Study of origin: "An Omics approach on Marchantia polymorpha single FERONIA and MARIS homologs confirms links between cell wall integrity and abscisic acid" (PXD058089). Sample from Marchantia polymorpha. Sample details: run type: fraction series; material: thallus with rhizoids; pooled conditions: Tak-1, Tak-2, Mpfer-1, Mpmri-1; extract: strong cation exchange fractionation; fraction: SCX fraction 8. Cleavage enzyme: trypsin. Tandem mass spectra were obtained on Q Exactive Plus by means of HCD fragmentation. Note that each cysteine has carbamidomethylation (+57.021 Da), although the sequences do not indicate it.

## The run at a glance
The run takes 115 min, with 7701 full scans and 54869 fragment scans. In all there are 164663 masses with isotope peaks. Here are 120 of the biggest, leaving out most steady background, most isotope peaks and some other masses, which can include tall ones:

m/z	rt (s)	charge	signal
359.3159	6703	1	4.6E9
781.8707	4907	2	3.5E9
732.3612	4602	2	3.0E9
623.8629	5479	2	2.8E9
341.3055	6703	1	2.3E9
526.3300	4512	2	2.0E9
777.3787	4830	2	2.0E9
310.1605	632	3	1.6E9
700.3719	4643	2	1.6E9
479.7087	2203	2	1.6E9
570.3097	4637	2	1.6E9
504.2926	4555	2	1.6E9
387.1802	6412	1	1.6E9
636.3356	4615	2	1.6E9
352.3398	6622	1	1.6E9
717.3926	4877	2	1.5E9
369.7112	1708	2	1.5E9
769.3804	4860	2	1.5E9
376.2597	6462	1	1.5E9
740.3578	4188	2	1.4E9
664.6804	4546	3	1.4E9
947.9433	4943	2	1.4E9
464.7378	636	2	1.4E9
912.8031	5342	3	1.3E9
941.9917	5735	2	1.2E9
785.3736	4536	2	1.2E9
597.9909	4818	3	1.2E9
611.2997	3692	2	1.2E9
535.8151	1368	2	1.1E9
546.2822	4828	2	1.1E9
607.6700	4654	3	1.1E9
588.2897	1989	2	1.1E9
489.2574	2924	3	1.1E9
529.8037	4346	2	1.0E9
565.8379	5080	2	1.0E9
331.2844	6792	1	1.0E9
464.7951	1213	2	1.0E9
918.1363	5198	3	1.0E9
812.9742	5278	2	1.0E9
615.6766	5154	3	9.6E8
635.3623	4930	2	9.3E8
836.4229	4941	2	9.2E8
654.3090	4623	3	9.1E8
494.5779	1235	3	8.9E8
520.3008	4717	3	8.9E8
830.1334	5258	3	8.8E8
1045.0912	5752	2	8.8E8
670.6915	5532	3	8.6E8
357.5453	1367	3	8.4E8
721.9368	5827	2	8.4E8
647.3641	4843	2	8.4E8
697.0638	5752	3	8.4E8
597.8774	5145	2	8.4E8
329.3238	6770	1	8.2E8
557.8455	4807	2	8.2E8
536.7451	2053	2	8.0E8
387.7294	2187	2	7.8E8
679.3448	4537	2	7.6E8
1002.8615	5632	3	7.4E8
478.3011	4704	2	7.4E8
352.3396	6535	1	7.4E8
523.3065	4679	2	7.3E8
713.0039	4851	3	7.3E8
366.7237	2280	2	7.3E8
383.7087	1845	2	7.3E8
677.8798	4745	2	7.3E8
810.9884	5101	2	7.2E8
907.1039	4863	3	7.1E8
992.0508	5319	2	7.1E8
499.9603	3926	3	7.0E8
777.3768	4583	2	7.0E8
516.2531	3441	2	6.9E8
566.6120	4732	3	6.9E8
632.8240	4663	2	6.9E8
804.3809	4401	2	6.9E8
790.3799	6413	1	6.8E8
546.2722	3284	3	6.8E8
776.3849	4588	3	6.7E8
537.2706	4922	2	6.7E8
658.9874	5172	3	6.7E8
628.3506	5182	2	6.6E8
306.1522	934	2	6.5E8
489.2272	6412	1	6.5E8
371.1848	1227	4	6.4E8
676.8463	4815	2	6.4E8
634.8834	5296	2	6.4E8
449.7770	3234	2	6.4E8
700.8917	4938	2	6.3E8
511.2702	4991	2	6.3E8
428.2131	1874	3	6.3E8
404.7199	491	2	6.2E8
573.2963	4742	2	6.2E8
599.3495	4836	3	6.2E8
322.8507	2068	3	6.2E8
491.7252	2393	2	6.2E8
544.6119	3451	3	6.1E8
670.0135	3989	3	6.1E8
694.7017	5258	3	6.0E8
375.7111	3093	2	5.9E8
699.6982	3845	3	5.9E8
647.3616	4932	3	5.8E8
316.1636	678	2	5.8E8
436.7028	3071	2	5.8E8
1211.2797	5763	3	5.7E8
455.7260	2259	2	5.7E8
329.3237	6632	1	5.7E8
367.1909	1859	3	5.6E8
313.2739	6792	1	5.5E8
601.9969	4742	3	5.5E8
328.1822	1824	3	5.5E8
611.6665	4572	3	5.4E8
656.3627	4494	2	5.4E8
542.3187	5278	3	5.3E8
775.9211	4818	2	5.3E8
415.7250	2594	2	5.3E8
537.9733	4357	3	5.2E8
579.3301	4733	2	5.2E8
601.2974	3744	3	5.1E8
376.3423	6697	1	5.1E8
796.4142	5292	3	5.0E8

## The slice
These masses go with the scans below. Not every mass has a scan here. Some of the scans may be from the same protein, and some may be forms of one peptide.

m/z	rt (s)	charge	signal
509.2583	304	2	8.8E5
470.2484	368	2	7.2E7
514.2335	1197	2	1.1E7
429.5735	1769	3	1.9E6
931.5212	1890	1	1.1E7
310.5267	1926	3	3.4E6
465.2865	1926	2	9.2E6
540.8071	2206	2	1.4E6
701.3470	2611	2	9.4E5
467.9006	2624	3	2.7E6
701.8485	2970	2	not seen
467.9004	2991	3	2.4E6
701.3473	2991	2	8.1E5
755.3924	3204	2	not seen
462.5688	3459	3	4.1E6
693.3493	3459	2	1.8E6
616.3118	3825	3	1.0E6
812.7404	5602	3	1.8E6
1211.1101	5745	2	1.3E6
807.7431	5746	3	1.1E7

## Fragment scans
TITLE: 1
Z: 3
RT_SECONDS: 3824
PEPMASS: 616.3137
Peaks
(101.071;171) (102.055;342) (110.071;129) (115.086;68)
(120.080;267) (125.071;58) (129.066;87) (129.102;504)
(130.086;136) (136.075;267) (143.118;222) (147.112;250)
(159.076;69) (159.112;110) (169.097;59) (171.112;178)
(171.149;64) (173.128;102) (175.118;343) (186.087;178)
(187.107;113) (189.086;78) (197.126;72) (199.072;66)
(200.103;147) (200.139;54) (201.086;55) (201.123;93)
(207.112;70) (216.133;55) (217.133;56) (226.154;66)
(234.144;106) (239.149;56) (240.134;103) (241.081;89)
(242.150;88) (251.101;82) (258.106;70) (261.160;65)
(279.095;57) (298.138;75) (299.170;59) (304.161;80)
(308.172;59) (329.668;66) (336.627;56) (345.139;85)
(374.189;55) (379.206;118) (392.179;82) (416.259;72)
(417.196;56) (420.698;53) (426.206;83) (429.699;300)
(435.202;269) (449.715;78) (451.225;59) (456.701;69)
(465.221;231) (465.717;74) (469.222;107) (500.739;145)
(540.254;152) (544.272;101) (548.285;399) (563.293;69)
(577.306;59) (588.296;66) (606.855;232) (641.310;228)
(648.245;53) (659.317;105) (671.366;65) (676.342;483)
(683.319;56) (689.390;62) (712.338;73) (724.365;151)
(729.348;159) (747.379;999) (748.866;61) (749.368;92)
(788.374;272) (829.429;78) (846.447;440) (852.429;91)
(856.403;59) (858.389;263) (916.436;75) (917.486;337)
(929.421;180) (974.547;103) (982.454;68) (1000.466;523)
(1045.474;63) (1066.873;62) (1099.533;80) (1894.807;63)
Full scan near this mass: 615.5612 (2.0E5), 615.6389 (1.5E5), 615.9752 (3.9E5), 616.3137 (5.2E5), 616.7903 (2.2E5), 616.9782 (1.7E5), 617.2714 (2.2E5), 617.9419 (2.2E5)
Likeliest peptide: KSAQEGQEAAVAQLMER via the M+1 peak [high, 90%]
Fragment annotation:
mz,ion
101.071,imm(Q)
102.055,imm(E)
143.118,internal AV-CO
159.076,internal SA
171.112,internal AV
175.118,y1
186.087,internal GQ
200.103,internal AQ
201.086,internal EA
216.133,b2
242.150,internal QL
258.106,internal QE
299.170,internal VAQ
304.161,y2
329.668,y5-H2O++
374.189,y6++
417.196,y3-H2O
420.698,b8-H2O++
429.699,b8++
435.202,y3
456.701,b9-NH3++
465.221,b9++
500.739,b10++
544.272,b5
548.285,y4
641.310,b13-NH3++
659.317,y5-NH3
676.342,y5
729.348,b7
747.379,y6
829.429,y7-NH3
846.447,y7
858.389,b8
917.486,y8
929.421,b9
982.454,b10-H2O
1000.466,b10
1099.533,b11

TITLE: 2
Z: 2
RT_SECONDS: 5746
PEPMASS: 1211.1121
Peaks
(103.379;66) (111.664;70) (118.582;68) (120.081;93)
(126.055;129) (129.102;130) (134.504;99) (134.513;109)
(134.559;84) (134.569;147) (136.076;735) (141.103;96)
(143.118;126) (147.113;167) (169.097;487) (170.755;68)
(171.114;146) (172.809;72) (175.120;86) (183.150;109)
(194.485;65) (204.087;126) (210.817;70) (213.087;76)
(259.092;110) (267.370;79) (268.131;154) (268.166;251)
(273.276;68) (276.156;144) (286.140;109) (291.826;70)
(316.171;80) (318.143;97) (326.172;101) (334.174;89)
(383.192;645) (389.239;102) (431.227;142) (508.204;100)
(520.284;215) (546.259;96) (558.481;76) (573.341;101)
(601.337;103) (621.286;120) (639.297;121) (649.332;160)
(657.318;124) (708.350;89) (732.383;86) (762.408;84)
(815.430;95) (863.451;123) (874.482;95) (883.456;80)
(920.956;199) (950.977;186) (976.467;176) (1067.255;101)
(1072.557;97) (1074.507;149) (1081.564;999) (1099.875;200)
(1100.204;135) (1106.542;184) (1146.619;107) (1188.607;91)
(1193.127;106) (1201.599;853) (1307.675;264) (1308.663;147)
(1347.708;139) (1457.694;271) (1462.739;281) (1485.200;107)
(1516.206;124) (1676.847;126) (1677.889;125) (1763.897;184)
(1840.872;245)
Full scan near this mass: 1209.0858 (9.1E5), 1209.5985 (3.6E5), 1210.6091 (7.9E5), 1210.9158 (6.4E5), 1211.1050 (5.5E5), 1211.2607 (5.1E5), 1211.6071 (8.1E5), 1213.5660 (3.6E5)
Likeliest peptide: EEPSTLSTLDKLNETLEMLEK via the M+1 peak [very high, 99%]
Fragment annotation:
mz,ion
129.102,y1-H2O
147.113,y1
259.092,b2
268.131,internal PST-H2O
276.156,y2
286.140,internal PST
389.239,y3
520.284,y4
639.297,b6-H2O
649.332,y5
657.318,b6
762.408,y6
863.451,y7
950.977,b17++
1072.557,y19-H2O++
1081.564,y19++
1106.542,y9
1201.599,b11
1347.708,y11
1462.739,y12
1676.847,y14
1763.897,y15

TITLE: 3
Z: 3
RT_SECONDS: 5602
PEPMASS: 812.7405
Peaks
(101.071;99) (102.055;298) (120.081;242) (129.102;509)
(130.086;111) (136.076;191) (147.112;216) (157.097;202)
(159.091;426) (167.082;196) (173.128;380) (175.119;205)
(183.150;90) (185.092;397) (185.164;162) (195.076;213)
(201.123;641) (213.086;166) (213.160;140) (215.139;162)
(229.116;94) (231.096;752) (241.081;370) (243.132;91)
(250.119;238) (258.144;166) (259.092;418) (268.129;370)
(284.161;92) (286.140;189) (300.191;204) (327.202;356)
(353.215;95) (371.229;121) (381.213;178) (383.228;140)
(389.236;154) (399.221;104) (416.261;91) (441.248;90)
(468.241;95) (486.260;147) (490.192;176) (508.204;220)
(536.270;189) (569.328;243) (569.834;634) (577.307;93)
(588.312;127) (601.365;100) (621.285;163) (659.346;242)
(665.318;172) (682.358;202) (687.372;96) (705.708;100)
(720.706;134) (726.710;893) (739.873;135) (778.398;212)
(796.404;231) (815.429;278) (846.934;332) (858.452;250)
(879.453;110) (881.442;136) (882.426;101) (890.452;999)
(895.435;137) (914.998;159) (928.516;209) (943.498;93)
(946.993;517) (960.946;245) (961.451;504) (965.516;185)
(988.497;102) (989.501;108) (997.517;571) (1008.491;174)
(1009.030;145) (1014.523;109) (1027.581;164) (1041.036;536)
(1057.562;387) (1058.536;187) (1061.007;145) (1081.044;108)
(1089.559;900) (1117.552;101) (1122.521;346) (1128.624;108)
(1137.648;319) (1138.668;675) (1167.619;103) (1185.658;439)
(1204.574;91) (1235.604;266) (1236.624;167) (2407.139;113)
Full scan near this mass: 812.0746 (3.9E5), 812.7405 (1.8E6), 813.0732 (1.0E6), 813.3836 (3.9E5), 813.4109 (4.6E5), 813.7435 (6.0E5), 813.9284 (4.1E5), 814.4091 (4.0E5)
Likeliest peptide: EEPSTLSTLDKLNETLEM(+15.99)LEK [very high, 99%]
Fragment annotation:
mz,ion
102.055,a1
129.102,y1-H2O
130.086,y1-NH3
147.112,y1
231.096,a2
241.081,b2-H2O
258.144,y2-H2O
259.092,b2
268.129,internal PST-H2O
286.140,internal PST
371.229,y3-H2O
389.236,y3
399.221,internal PSTL
536.270,y4
665.318,y5
682.358,y11++
726.710,y19+++
739.873,y12++
778.398,y6
796.404,y13++
846.934,y14++
858.452,y15-CH4SO++
879.453,y7
881.442,y15-H2O++
890.452,y15++
914.998,y16-CH4SO++
946.993,y16++
965.516,y17-CH4SO++
988.497,y17-H2O++
997.517,y17++
1008.491,y8
1009.030,y18-CH4SO++
1041.036,y18++
1057.562,y19-CH4SO++
1058.536,y9-CH4SO
1081.044,b19++
1089.559,y19++
1122.521,y9
1235.604,y10

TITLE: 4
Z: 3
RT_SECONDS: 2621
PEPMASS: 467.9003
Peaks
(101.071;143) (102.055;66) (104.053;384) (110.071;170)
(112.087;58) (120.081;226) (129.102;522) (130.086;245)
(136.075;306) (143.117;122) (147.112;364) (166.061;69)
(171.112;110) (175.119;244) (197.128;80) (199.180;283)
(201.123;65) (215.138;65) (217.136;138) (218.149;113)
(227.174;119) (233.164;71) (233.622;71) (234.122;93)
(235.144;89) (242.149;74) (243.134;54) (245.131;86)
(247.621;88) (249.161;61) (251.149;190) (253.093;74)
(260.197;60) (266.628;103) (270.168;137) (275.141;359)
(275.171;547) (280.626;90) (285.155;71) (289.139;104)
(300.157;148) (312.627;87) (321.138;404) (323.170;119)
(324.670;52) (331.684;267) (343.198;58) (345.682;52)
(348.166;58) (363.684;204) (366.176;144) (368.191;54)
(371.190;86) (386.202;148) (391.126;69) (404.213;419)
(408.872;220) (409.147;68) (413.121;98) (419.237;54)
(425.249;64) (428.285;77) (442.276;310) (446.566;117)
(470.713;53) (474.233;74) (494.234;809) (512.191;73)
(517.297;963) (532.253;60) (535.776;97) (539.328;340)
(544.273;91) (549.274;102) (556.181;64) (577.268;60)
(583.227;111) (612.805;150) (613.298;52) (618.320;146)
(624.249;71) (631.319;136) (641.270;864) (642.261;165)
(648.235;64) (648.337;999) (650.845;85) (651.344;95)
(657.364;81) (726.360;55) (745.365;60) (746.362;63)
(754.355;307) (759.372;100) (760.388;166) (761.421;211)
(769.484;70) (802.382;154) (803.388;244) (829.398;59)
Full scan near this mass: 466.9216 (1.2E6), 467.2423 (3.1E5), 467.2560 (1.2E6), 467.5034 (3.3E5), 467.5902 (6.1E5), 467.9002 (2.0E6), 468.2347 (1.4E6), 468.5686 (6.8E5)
Likeliest peptide: IHDQM(+15.99)IMLEGAK [very high, 99%]
Fragment annotation:
mz,ion
101.071,imm(Q)
102.055,imm(E)
104.053,imm(M)
110.071,imm(H)
129.102,y1-H2O
130.086,y1-NH3
147.112,y1
201.123,y2-NH3
215.138,internal LE-CO
217.136,internal IM-CO
218.149,y2
243.134,internal LE
245.131,internal IM
247.621,b4++
251.149,b2
253.093,internal HD
275.171,y3
300.157,internal LEG
312.627,b5-NH3++
321.138,b5++
324.670,y6++
348.166,b3-H2O
366.176,b3
371.190,internal LEGA
386.202,y4-H2O
391.126,internal DQM(+15.99)
404.213,y4
446.566,precursor-CH4SO+++
494.234,b4
517.297,y5
577.268,b5-CH4SO
624.249,b5-NH3
641.270,b5
648.337,y6
726.360,a6
754.355,b6
761.421,y7

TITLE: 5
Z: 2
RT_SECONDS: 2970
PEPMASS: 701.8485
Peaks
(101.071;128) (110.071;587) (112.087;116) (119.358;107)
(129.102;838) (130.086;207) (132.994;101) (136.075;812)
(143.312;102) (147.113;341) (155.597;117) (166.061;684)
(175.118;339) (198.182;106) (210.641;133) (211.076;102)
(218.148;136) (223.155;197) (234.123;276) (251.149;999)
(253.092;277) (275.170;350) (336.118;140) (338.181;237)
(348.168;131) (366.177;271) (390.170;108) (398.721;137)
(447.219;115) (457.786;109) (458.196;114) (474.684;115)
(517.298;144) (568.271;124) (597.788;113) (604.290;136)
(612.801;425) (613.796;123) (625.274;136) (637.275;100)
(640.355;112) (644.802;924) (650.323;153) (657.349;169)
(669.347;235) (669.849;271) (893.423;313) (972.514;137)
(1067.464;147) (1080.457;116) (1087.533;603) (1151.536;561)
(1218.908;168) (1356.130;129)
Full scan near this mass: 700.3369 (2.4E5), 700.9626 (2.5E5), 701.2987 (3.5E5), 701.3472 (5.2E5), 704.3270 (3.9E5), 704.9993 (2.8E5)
Likeliest peptide: IHDQMIM(+15.99)LEGAK via the M+1 peak [high, 95%]
Fragment annotation:
mz,ion
101.071,imm(Q)
110.071,imm(H)
129.102,y1-H2O
130.086,y1-NH3
147.113,y1
218.148,y2
223.155,a2
251.149,b2
275.170,y3
338.181,a3
348.168,b3-H2O
366.177,b3
390.170,internal M(+15.99)LE
517.298,y5
612.801,y11-CH4SO++
625.274,b5
644.802,y11++
669.347,precursor-CH4SO++
669.849,precursor-CH4SO++ iso1
972.514,y9-CH4SO
1151.536,y10

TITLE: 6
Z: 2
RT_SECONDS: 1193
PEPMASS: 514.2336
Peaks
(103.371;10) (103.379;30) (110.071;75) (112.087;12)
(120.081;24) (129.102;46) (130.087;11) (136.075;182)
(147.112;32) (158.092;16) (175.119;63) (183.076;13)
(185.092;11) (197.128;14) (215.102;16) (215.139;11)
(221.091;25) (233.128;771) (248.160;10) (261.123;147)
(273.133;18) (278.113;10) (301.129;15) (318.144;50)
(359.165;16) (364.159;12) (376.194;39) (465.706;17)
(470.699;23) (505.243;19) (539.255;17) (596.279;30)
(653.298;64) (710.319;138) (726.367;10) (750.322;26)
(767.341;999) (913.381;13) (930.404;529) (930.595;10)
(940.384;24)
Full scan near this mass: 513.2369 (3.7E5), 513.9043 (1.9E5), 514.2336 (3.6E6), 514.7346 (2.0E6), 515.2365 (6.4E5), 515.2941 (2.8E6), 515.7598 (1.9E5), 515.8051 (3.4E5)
Likeliest peptide: PYGGGGYGGSR [high, 90%]
Fragment annotation:
mz,ion
112.087,imm(R-NH3)
136.075,imm(Y)
158.092,y1-NH3
175.119,y1
221.091,internal YG
233.128,a2
261.123,b2
278.113,internal YGG
318.144,b3
359.165,y4-NH3
376.194,y4
465.706,y10++
539.255,y5
596.279,y6
653.298,y7
710.319,y8
750.322,y9-NH3
767.341,y9
913.381,y10-NH3
930.404,y10

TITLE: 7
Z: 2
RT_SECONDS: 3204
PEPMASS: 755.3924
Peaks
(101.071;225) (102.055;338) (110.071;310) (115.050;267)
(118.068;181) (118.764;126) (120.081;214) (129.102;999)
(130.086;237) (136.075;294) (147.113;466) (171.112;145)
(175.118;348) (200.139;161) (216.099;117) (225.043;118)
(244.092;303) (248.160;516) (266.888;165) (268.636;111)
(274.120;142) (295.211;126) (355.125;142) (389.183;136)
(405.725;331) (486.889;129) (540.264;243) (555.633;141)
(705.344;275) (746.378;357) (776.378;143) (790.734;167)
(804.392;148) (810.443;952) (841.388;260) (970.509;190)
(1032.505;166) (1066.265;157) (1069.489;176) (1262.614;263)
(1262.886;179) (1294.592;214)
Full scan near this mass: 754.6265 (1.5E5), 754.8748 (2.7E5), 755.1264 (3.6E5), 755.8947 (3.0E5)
Likeliest peptide: KALQEVVSDYETK [very high, 99%]
Fragment annotation:
mz,ion
101.071,imm(Q)
102.055,imm(E)
129.102,y1-H2O
130.086,y1-NH3
136.075,imm(Y)
147.113,y1
200.139,b2
248.160,y2
295.211,b3-H2O
540.264,y4
746.378,precursor-H2O++
841.388,y7
970.509,b9
1069.489,y9
1262.614,b11

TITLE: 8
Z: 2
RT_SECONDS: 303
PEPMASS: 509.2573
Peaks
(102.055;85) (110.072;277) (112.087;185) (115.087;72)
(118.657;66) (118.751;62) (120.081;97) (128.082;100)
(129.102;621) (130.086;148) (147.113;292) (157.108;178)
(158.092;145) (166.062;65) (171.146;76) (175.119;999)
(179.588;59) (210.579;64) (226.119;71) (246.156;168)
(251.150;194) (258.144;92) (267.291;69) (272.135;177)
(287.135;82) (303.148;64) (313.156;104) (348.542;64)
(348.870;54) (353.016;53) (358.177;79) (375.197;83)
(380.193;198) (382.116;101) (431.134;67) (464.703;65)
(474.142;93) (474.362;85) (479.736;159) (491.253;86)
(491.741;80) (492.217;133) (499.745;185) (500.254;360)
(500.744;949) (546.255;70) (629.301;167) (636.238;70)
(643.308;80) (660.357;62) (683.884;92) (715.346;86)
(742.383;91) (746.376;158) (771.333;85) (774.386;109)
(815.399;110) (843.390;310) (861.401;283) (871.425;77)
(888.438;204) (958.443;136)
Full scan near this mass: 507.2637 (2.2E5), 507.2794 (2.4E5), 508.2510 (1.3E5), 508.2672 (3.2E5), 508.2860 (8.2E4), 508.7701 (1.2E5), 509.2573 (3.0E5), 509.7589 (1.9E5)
Likeliest peptide: RDAAAASAER [low, 60%] / other [low, 40%]
Fragment annotation:
mz,ion
102.055,imm(E)
112.087,imm(R-NH3)
157.108,y1-H2O
158.092,y1-NH3
175.119,y1
272.135,b2
287.135,y2-NH3
313.156,b7-H2O++
375.197,y3
500.254,precursor-H2O++
500.744,precursor-NH3++
643.308,b7
746.376,y8
815.399,a9
843.390,b9
861.401,y9

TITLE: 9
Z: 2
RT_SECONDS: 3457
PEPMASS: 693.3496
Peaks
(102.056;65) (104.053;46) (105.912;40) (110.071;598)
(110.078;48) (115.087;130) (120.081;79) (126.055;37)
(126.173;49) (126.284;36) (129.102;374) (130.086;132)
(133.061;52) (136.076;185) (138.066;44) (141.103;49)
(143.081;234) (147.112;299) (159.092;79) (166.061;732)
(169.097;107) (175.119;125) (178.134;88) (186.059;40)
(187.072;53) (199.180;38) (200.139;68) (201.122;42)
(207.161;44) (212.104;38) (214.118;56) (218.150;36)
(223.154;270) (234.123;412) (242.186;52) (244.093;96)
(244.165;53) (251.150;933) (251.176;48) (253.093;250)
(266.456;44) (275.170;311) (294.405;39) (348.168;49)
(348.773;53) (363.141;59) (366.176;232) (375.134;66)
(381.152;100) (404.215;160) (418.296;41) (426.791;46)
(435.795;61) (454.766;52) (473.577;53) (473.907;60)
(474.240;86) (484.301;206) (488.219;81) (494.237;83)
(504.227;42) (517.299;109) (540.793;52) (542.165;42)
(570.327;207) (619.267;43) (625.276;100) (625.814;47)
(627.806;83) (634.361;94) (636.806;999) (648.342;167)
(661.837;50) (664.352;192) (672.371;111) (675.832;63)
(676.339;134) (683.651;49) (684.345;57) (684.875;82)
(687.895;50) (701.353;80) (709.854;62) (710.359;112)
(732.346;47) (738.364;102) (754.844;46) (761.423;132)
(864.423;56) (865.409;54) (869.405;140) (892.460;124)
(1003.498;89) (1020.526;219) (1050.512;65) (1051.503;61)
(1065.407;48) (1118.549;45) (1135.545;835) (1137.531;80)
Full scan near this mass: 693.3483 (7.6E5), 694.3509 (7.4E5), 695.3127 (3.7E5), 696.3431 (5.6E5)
Against scan 4, this peptide measures about 15.99 Da lighter. The peaks in common include scan 4's b4, y1, y2, y3, y4, y5, y6 and y7. Shifted by that mass: scan 4's b5 to 625.276, b6 to 738.364.
Likeliest peptide: IHDQMIMLEGAK [very high, 99%]
Fragment annotation:
mz,ion
102.056,imm(E)
104.053,imm(M)
110.071,imm(H)
129.102,y1-H2O
130.086,y1-NH3
147.112,y1
187.072,internal EG
200.139,y2-H2O
201.122,y2-NH3
218.150,y2
223.154,a2
244.093,internal DQ
251.150,b2
253.093,internal HD
275.170,y3
348.168,b3-H2O
366.176,b3
375.134,internal DQM
381.152,internal HDQ
404.215,y4
488.219,internal DQMI
494.237,b4
517.299,y5
625.276,b5
627.806,y11-H2O++
636.806,y11++
648.342,y6
684.345,precursor-H2O++
738.364,b6
761.423,y7
869.405,b7
892.460,y8
1003.498,y9-NH3
1020.526,y9
1135.545,y10

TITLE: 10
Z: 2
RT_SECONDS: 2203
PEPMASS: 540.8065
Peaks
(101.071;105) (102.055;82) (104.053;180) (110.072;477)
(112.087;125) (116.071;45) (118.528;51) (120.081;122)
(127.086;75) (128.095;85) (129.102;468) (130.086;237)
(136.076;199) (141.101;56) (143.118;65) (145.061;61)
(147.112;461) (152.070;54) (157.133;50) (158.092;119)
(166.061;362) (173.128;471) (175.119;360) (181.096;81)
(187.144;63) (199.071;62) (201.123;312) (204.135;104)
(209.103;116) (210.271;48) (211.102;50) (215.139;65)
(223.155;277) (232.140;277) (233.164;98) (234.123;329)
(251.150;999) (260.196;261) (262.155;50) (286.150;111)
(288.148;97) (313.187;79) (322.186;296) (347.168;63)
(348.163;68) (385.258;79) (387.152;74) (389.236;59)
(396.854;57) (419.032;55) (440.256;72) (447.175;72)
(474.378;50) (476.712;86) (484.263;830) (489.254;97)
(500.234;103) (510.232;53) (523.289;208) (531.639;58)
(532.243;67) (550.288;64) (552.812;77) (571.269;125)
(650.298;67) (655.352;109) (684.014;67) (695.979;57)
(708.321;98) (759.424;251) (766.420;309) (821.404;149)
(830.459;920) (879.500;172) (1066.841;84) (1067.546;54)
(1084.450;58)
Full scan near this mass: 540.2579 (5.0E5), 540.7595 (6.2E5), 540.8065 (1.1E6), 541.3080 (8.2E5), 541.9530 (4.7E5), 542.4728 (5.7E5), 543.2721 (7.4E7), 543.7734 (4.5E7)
Likeliest peptide: LHALQEEIK [very high, 99%]
Fragment annotation:
mz,ion
101.071,imm(Q)
102.055,imm(E)
110.072,imm(H)
129.102,y1-H2O
130.086,y1-NH3
147.112,y1
209.103,internal HA
223.155,a2
251.150,b2
260.196,y2
313.187,internal ALQ
322.186,b3
387.152,internal QEE
389.236,y3
484.263,y8++
500.234,internal LQEE
759.424,y6
830.459,y7

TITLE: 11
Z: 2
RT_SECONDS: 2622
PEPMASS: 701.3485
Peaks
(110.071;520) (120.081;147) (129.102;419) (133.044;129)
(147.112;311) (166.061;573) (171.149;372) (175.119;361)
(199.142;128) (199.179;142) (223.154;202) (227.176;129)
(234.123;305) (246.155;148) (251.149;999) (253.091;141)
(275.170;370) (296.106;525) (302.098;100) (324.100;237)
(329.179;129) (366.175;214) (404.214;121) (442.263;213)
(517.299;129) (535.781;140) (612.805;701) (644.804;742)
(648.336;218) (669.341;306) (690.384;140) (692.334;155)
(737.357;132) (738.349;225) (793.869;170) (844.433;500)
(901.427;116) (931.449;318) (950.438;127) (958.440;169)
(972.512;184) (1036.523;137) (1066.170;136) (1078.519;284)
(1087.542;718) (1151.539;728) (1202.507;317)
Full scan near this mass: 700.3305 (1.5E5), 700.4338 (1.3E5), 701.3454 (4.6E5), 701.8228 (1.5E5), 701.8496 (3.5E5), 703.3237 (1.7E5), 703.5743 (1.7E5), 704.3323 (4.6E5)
The same neutral mass as scan 4, at another charge and at about the same time. Recurring here: scan 4's b2, b3, y1, y3, y4, y5 and y6.
Likeliest peptide: IHDQM(+15.99)IMLEGAK [high, 85%] / IHDQMIM(+15.99)LEGAK [very low, 15%]
Fragment annotation for the leading candidate:
mz,ion
110.071,imm(H)
129.102,y1-H2O
147.112,y1
223.154,a2
251.149,b2
275.170,y3
366.175,b3
404.214,y4
517.299,y5
612.805,y11-CH4SO++
644.804,y11++
648.336,y6
669.341,precursor-CH4SO++
692.334,precursor-H2O++
972.512,y9-CH4SO
1036.523,y9
1087.542,y10-CH4SO
1151.539,y10

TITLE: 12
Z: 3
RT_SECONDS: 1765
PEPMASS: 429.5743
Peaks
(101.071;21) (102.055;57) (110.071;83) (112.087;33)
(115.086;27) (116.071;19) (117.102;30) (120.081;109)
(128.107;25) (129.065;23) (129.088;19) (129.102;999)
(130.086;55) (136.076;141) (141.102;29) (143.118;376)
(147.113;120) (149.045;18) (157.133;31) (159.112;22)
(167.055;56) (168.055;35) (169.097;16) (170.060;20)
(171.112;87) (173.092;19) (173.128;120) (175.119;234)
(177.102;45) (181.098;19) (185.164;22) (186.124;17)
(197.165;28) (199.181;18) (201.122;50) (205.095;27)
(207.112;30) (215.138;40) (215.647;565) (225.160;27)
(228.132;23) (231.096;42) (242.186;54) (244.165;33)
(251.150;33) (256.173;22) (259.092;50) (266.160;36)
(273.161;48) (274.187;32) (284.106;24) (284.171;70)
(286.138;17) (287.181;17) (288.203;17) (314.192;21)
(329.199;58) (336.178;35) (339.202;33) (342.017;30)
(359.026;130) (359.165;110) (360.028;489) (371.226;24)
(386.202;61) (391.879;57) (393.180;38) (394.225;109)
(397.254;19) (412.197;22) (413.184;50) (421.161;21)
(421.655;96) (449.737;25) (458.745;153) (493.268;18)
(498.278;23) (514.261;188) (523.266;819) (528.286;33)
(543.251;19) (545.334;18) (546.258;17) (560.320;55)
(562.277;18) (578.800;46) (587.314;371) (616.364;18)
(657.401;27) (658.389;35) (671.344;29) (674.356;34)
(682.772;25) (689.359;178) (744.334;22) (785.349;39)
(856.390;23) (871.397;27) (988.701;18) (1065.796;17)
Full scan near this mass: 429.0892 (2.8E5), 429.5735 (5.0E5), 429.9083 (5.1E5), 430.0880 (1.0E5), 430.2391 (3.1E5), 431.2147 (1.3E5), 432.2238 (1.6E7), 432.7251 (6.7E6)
Likeliest peptide: LKEEIEDVRR [very high, 99%]
Fragment annotation:
mz,ion
102.055,imm(E)
112.087,imm(R-NH3)
175.119,y1
215.647,y3++
225.160,b2-NH3
242.186,b2
273.161,y4++
314.192,y2-NH3
371.226,b3
391.879,y9+++
394.225,y6++
449.737,y7-H2O++
458.745,y7++
514.261,y8-H2O++
523.266,y8++
528.286,y4-NH3
578.800,y9-NH3++
587.314,y9++
674.356,y5

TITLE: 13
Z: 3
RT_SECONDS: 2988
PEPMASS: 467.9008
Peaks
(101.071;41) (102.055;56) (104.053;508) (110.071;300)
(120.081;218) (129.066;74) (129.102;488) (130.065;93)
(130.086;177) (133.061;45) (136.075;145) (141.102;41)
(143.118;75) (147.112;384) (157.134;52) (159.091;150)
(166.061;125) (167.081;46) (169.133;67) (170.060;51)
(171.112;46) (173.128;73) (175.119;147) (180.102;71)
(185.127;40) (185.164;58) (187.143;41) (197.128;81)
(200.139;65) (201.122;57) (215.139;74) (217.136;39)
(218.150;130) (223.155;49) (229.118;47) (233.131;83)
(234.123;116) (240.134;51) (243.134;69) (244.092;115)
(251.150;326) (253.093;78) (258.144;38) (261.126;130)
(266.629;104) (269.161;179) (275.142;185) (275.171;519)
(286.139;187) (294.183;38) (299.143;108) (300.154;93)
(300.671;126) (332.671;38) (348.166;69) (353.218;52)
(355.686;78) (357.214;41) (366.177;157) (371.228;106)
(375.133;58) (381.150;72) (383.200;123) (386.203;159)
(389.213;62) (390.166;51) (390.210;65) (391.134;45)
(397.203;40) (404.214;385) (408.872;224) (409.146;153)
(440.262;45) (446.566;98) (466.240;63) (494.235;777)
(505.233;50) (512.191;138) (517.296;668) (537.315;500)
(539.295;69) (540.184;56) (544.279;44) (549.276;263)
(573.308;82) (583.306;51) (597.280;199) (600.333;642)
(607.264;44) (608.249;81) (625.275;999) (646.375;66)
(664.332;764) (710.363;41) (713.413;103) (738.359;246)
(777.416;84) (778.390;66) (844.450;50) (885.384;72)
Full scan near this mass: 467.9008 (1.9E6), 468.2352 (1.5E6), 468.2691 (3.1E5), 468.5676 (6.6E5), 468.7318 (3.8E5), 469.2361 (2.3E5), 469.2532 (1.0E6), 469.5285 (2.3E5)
Same precursor as scan 4, but 6 min later. A modification may sit on another residue here, which would move the fragments between the two sites. Recurring here: scan 4's b2, b3, b4, y1, y2, y3, y4 and y5.
Likeliest peptide: IHDQMIM(+15.99)LEGAK [very high, 99%]
Fragment annotation:
mz,ion
101.071,imm(Q)
102.055,imm(E)
104.053,imm(M)
110.071,imm(H)
129.066,internal GA
129.102,y1-H2O
130.086,y1-NH3
147.112,y1
200.139,y2-H2O
201.122,y2-NH3
215.139,internal LE-CO
218.150,y2
223.155,a2
233.131,internal IM(+15.99)-CO
243.134,internal LE
244.092,internal DQ
251.150,b2
253.093,internal HD
258.144,y3-NH3
261.126,internal IM(+15.99)
275.171,y3
300.154,internal LEG
300.671,y6-CH4SO++
332.671,y6++
348.166,b3-H2O
357.214,y7-CH4SO++
366.177,b3
375.133,internal DQM
381.150,internal HDQ
386.203,y4-H2O
389.213,y7++
390.166,internal M(+15.99)LE
404.214,y4
446.566,precursor-CH4SO+++
466.240,a4
494.235,b4
512.191,internal HDQM
517.296,y5
597.280,a5
600.333,y6-CH4SO
607.264,b5-H2O
608.249,b5-NH3
625.275,b5
664.332,y6
710.363,a6
713.413,y7-CH4SO
738.359,b6
777.416,y7

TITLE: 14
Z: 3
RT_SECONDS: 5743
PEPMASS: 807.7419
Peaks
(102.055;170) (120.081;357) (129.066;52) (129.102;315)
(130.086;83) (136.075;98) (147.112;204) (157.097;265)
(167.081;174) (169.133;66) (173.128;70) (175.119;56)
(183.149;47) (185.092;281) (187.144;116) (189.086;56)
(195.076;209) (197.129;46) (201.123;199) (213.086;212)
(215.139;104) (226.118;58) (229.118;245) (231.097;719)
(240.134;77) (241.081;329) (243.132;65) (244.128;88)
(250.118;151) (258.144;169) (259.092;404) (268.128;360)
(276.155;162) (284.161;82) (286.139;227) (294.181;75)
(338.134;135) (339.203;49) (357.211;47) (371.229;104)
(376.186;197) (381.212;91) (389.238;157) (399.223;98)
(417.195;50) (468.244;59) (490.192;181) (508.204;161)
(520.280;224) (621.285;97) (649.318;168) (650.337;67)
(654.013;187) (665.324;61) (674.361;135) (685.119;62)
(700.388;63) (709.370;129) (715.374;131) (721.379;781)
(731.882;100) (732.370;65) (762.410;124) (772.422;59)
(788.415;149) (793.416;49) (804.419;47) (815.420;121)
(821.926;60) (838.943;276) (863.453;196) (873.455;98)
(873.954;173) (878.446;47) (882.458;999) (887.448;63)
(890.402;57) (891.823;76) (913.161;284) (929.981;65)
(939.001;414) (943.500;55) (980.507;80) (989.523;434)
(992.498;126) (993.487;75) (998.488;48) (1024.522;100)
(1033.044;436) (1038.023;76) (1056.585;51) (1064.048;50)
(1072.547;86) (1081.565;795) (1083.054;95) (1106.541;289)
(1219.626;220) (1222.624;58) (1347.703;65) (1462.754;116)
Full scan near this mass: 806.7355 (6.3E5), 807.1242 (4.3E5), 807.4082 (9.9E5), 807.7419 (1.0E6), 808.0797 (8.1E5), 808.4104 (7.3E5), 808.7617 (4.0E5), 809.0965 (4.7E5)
Likeliest peptide: EEPSTLSTLDKLNETLEMLEK via the M+1 peak [very high, 99%]
Fragment annotation:
mz,ion
102.055,a1
129.102,y1-H2O
130.086,y1-NH3
147.112,y1
157.097,internal PS-CO
167.081,internal PS-H2O
173.128,internal LS-CO
185.092,internal PS
187.144,internal TL-CO
189.086,internal ST
197.129,internal TL-H2O
201.123,internal LS
215.139,internal TL
229.118,internal LD
231.097,a2
241.081,b2-H2O
243.132,internal LE
244.128,internal DK
258.144,y2-H2O
259.092,b2
268.128,internal PST-H2O
276.155,y2
286.139,internal PST
338.134,b3-H2O
357.211,internal LDK
371.229,y3-H2O
389.238,y3
399.223,internal PSTL
417.195,internal STLD
520.280,y4
649.318,y5
674.361,y11++
721.379,y19+++
731.882,y12++
762.410,y6
788.415,y13++
838.943,y14++
863.453,y7
873.455,y15-H2O++
873.954,y15-NH3++
882.458,y15++
939.001,y16++
980.507,y17-H2O++
989.523,y17++
992.498,y8
1024.522,y18-NH3++
1033.044,y18++
1072.547,y19-H2O++
1081.565,y19++
1106.541,y9
1219.626,y10
1347.703,y11
1462.754,y12

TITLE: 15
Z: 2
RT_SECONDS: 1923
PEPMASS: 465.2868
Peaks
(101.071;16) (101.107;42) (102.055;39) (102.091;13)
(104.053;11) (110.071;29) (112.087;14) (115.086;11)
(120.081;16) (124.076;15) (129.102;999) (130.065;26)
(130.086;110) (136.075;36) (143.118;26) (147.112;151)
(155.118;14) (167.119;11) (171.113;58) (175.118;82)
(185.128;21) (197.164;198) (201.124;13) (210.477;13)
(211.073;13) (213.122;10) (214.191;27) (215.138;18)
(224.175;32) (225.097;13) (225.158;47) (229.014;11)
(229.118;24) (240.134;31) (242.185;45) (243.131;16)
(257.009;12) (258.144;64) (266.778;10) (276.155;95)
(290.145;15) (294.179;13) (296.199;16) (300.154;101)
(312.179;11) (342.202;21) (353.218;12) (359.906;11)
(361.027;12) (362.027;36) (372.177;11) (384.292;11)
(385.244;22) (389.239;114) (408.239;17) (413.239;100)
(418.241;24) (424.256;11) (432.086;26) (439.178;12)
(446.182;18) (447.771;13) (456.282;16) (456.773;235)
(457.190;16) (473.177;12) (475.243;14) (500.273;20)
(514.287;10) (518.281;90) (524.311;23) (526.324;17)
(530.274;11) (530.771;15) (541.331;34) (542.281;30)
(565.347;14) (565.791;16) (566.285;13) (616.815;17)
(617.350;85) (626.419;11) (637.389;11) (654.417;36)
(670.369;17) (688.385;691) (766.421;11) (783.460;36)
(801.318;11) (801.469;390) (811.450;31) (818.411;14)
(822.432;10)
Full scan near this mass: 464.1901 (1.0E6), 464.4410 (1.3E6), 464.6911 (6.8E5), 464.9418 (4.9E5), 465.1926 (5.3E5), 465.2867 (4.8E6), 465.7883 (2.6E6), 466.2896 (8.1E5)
Likeliest peptide: KIAVEIEK [very high, 99%]
Fragment annotation:
mz,ion
101.107,a1
102.055,imm(E)
129.102,y1-H2O
130.086,y1-NH3
143.118,internal AV-CO
147.112,y1
171.113,internal AV
185.128,internal IA
201.124,internal VE-CO
214.191,a2
215.138,internal EI-CO
224.175,b2-H2O
225.158,b2-NH3
229.118,internal VE
242.185,b2
243.131,internal EI
258.144,y2-H2O
276.155,y2
296.199,b3-NH3
300.154,internal AVE
342.202,internal VEI
372.177,internal EIE
389.239,y3
413.239,internal IAVE
456.282,precursor-H2O++
456.773,precursor-NH3++
500.273,y4-H2O
518.281,y4
524.311,b5-NH3
541.331,b5
617.350,y5
626.419,a6
637.389,b6-NH3
654.417,b6
670.369,y6-H2O
688.385,y6
783.460,b7
801.469,y7

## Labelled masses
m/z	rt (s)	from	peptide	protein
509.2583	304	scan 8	RDAAAASAER (uncertain)	GRIP domain-containing protein (A0A176VTI5), if the peptide is right
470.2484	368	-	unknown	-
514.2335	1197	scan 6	PYGGGGYGGSR	-
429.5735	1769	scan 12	LKEEIEDVRR	GRIP domain-containing protein (A0A176VTI5)
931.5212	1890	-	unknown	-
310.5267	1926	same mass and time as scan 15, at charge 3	KIAVEIEK	Uncharacterized protein (A0A176WPL4)
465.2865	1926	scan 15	KIAVEIEK	Uncharacterized protein (A0A176WPL4)
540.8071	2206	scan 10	LHALQEEIK	GRIP domain-containing protein (A0A176VTI5)
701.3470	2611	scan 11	IHDQM(+15.99)IMLEGAK (site uncertain)	Uncharacterized protein (A0A176WPL4)
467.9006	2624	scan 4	IHDQM(+15.99)IMLEGAK	Uncharacterized protein (A0A176WPL4)
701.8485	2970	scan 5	IHDQMIM(+15.99)LEGAK via the M+1 peak	Uncharacterized protein (A0A176WPL4)
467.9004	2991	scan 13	IHDQMIM(+15.99)LEGAK	Uncharacterized protein (A0A176WPL4)
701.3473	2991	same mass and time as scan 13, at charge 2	IHDQMIM(+15.99)LEGAK	Uncharacterized protein (A0A176WPL4)
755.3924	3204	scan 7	KALQEVVSDYETK	GRIP domain-containing protein (A0A176VTI5)
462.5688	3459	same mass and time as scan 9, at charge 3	IHDQMIMLEGAK	Uncharacterized protein (A0A176WPL4)
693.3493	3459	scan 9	IHDQMIMLEGAK	Uncharacterized protein (A0A176WPL4)
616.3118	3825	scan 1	KSAQEGQEAAVAQLMER via the M+1 peak	GRIP domain-containing protein (A0A176VTI5)
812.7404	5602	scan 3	EEPSTLSTLDKLNETLEM(+15.99)LEK	Uncharacterized protein (A0A176WPL4)
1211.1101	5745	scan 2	EEPSTLSTLDKLNETLEMLEK via the M+1 peak	Uncharacterized protein (A0A176WPL4)
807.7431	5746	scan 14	EEPSTLSTLDKLNETLEMLEK via the M+1 peak	Uncharacterized protein (A0A176WPL4)

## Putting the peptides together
- Scans 1, 7, 10 and 12: 4 peptides of GRIP domain-containing protein (AXG93_2079s1100, A0A176VTI5). These scans cover residues 304-320, 478-486, 605-614 and 857-869 of its 1162 residues. Scan 8 may belong here too.
- Scans 2, 3, 4, 5, 9, 11, 13, 14 and 15: 3 peptides of Uncharacterized protein (AXG93_763s1000, A0A176WPL4). These scans cover residues 11-31, 39-46 and 83-94 of its 220 residues.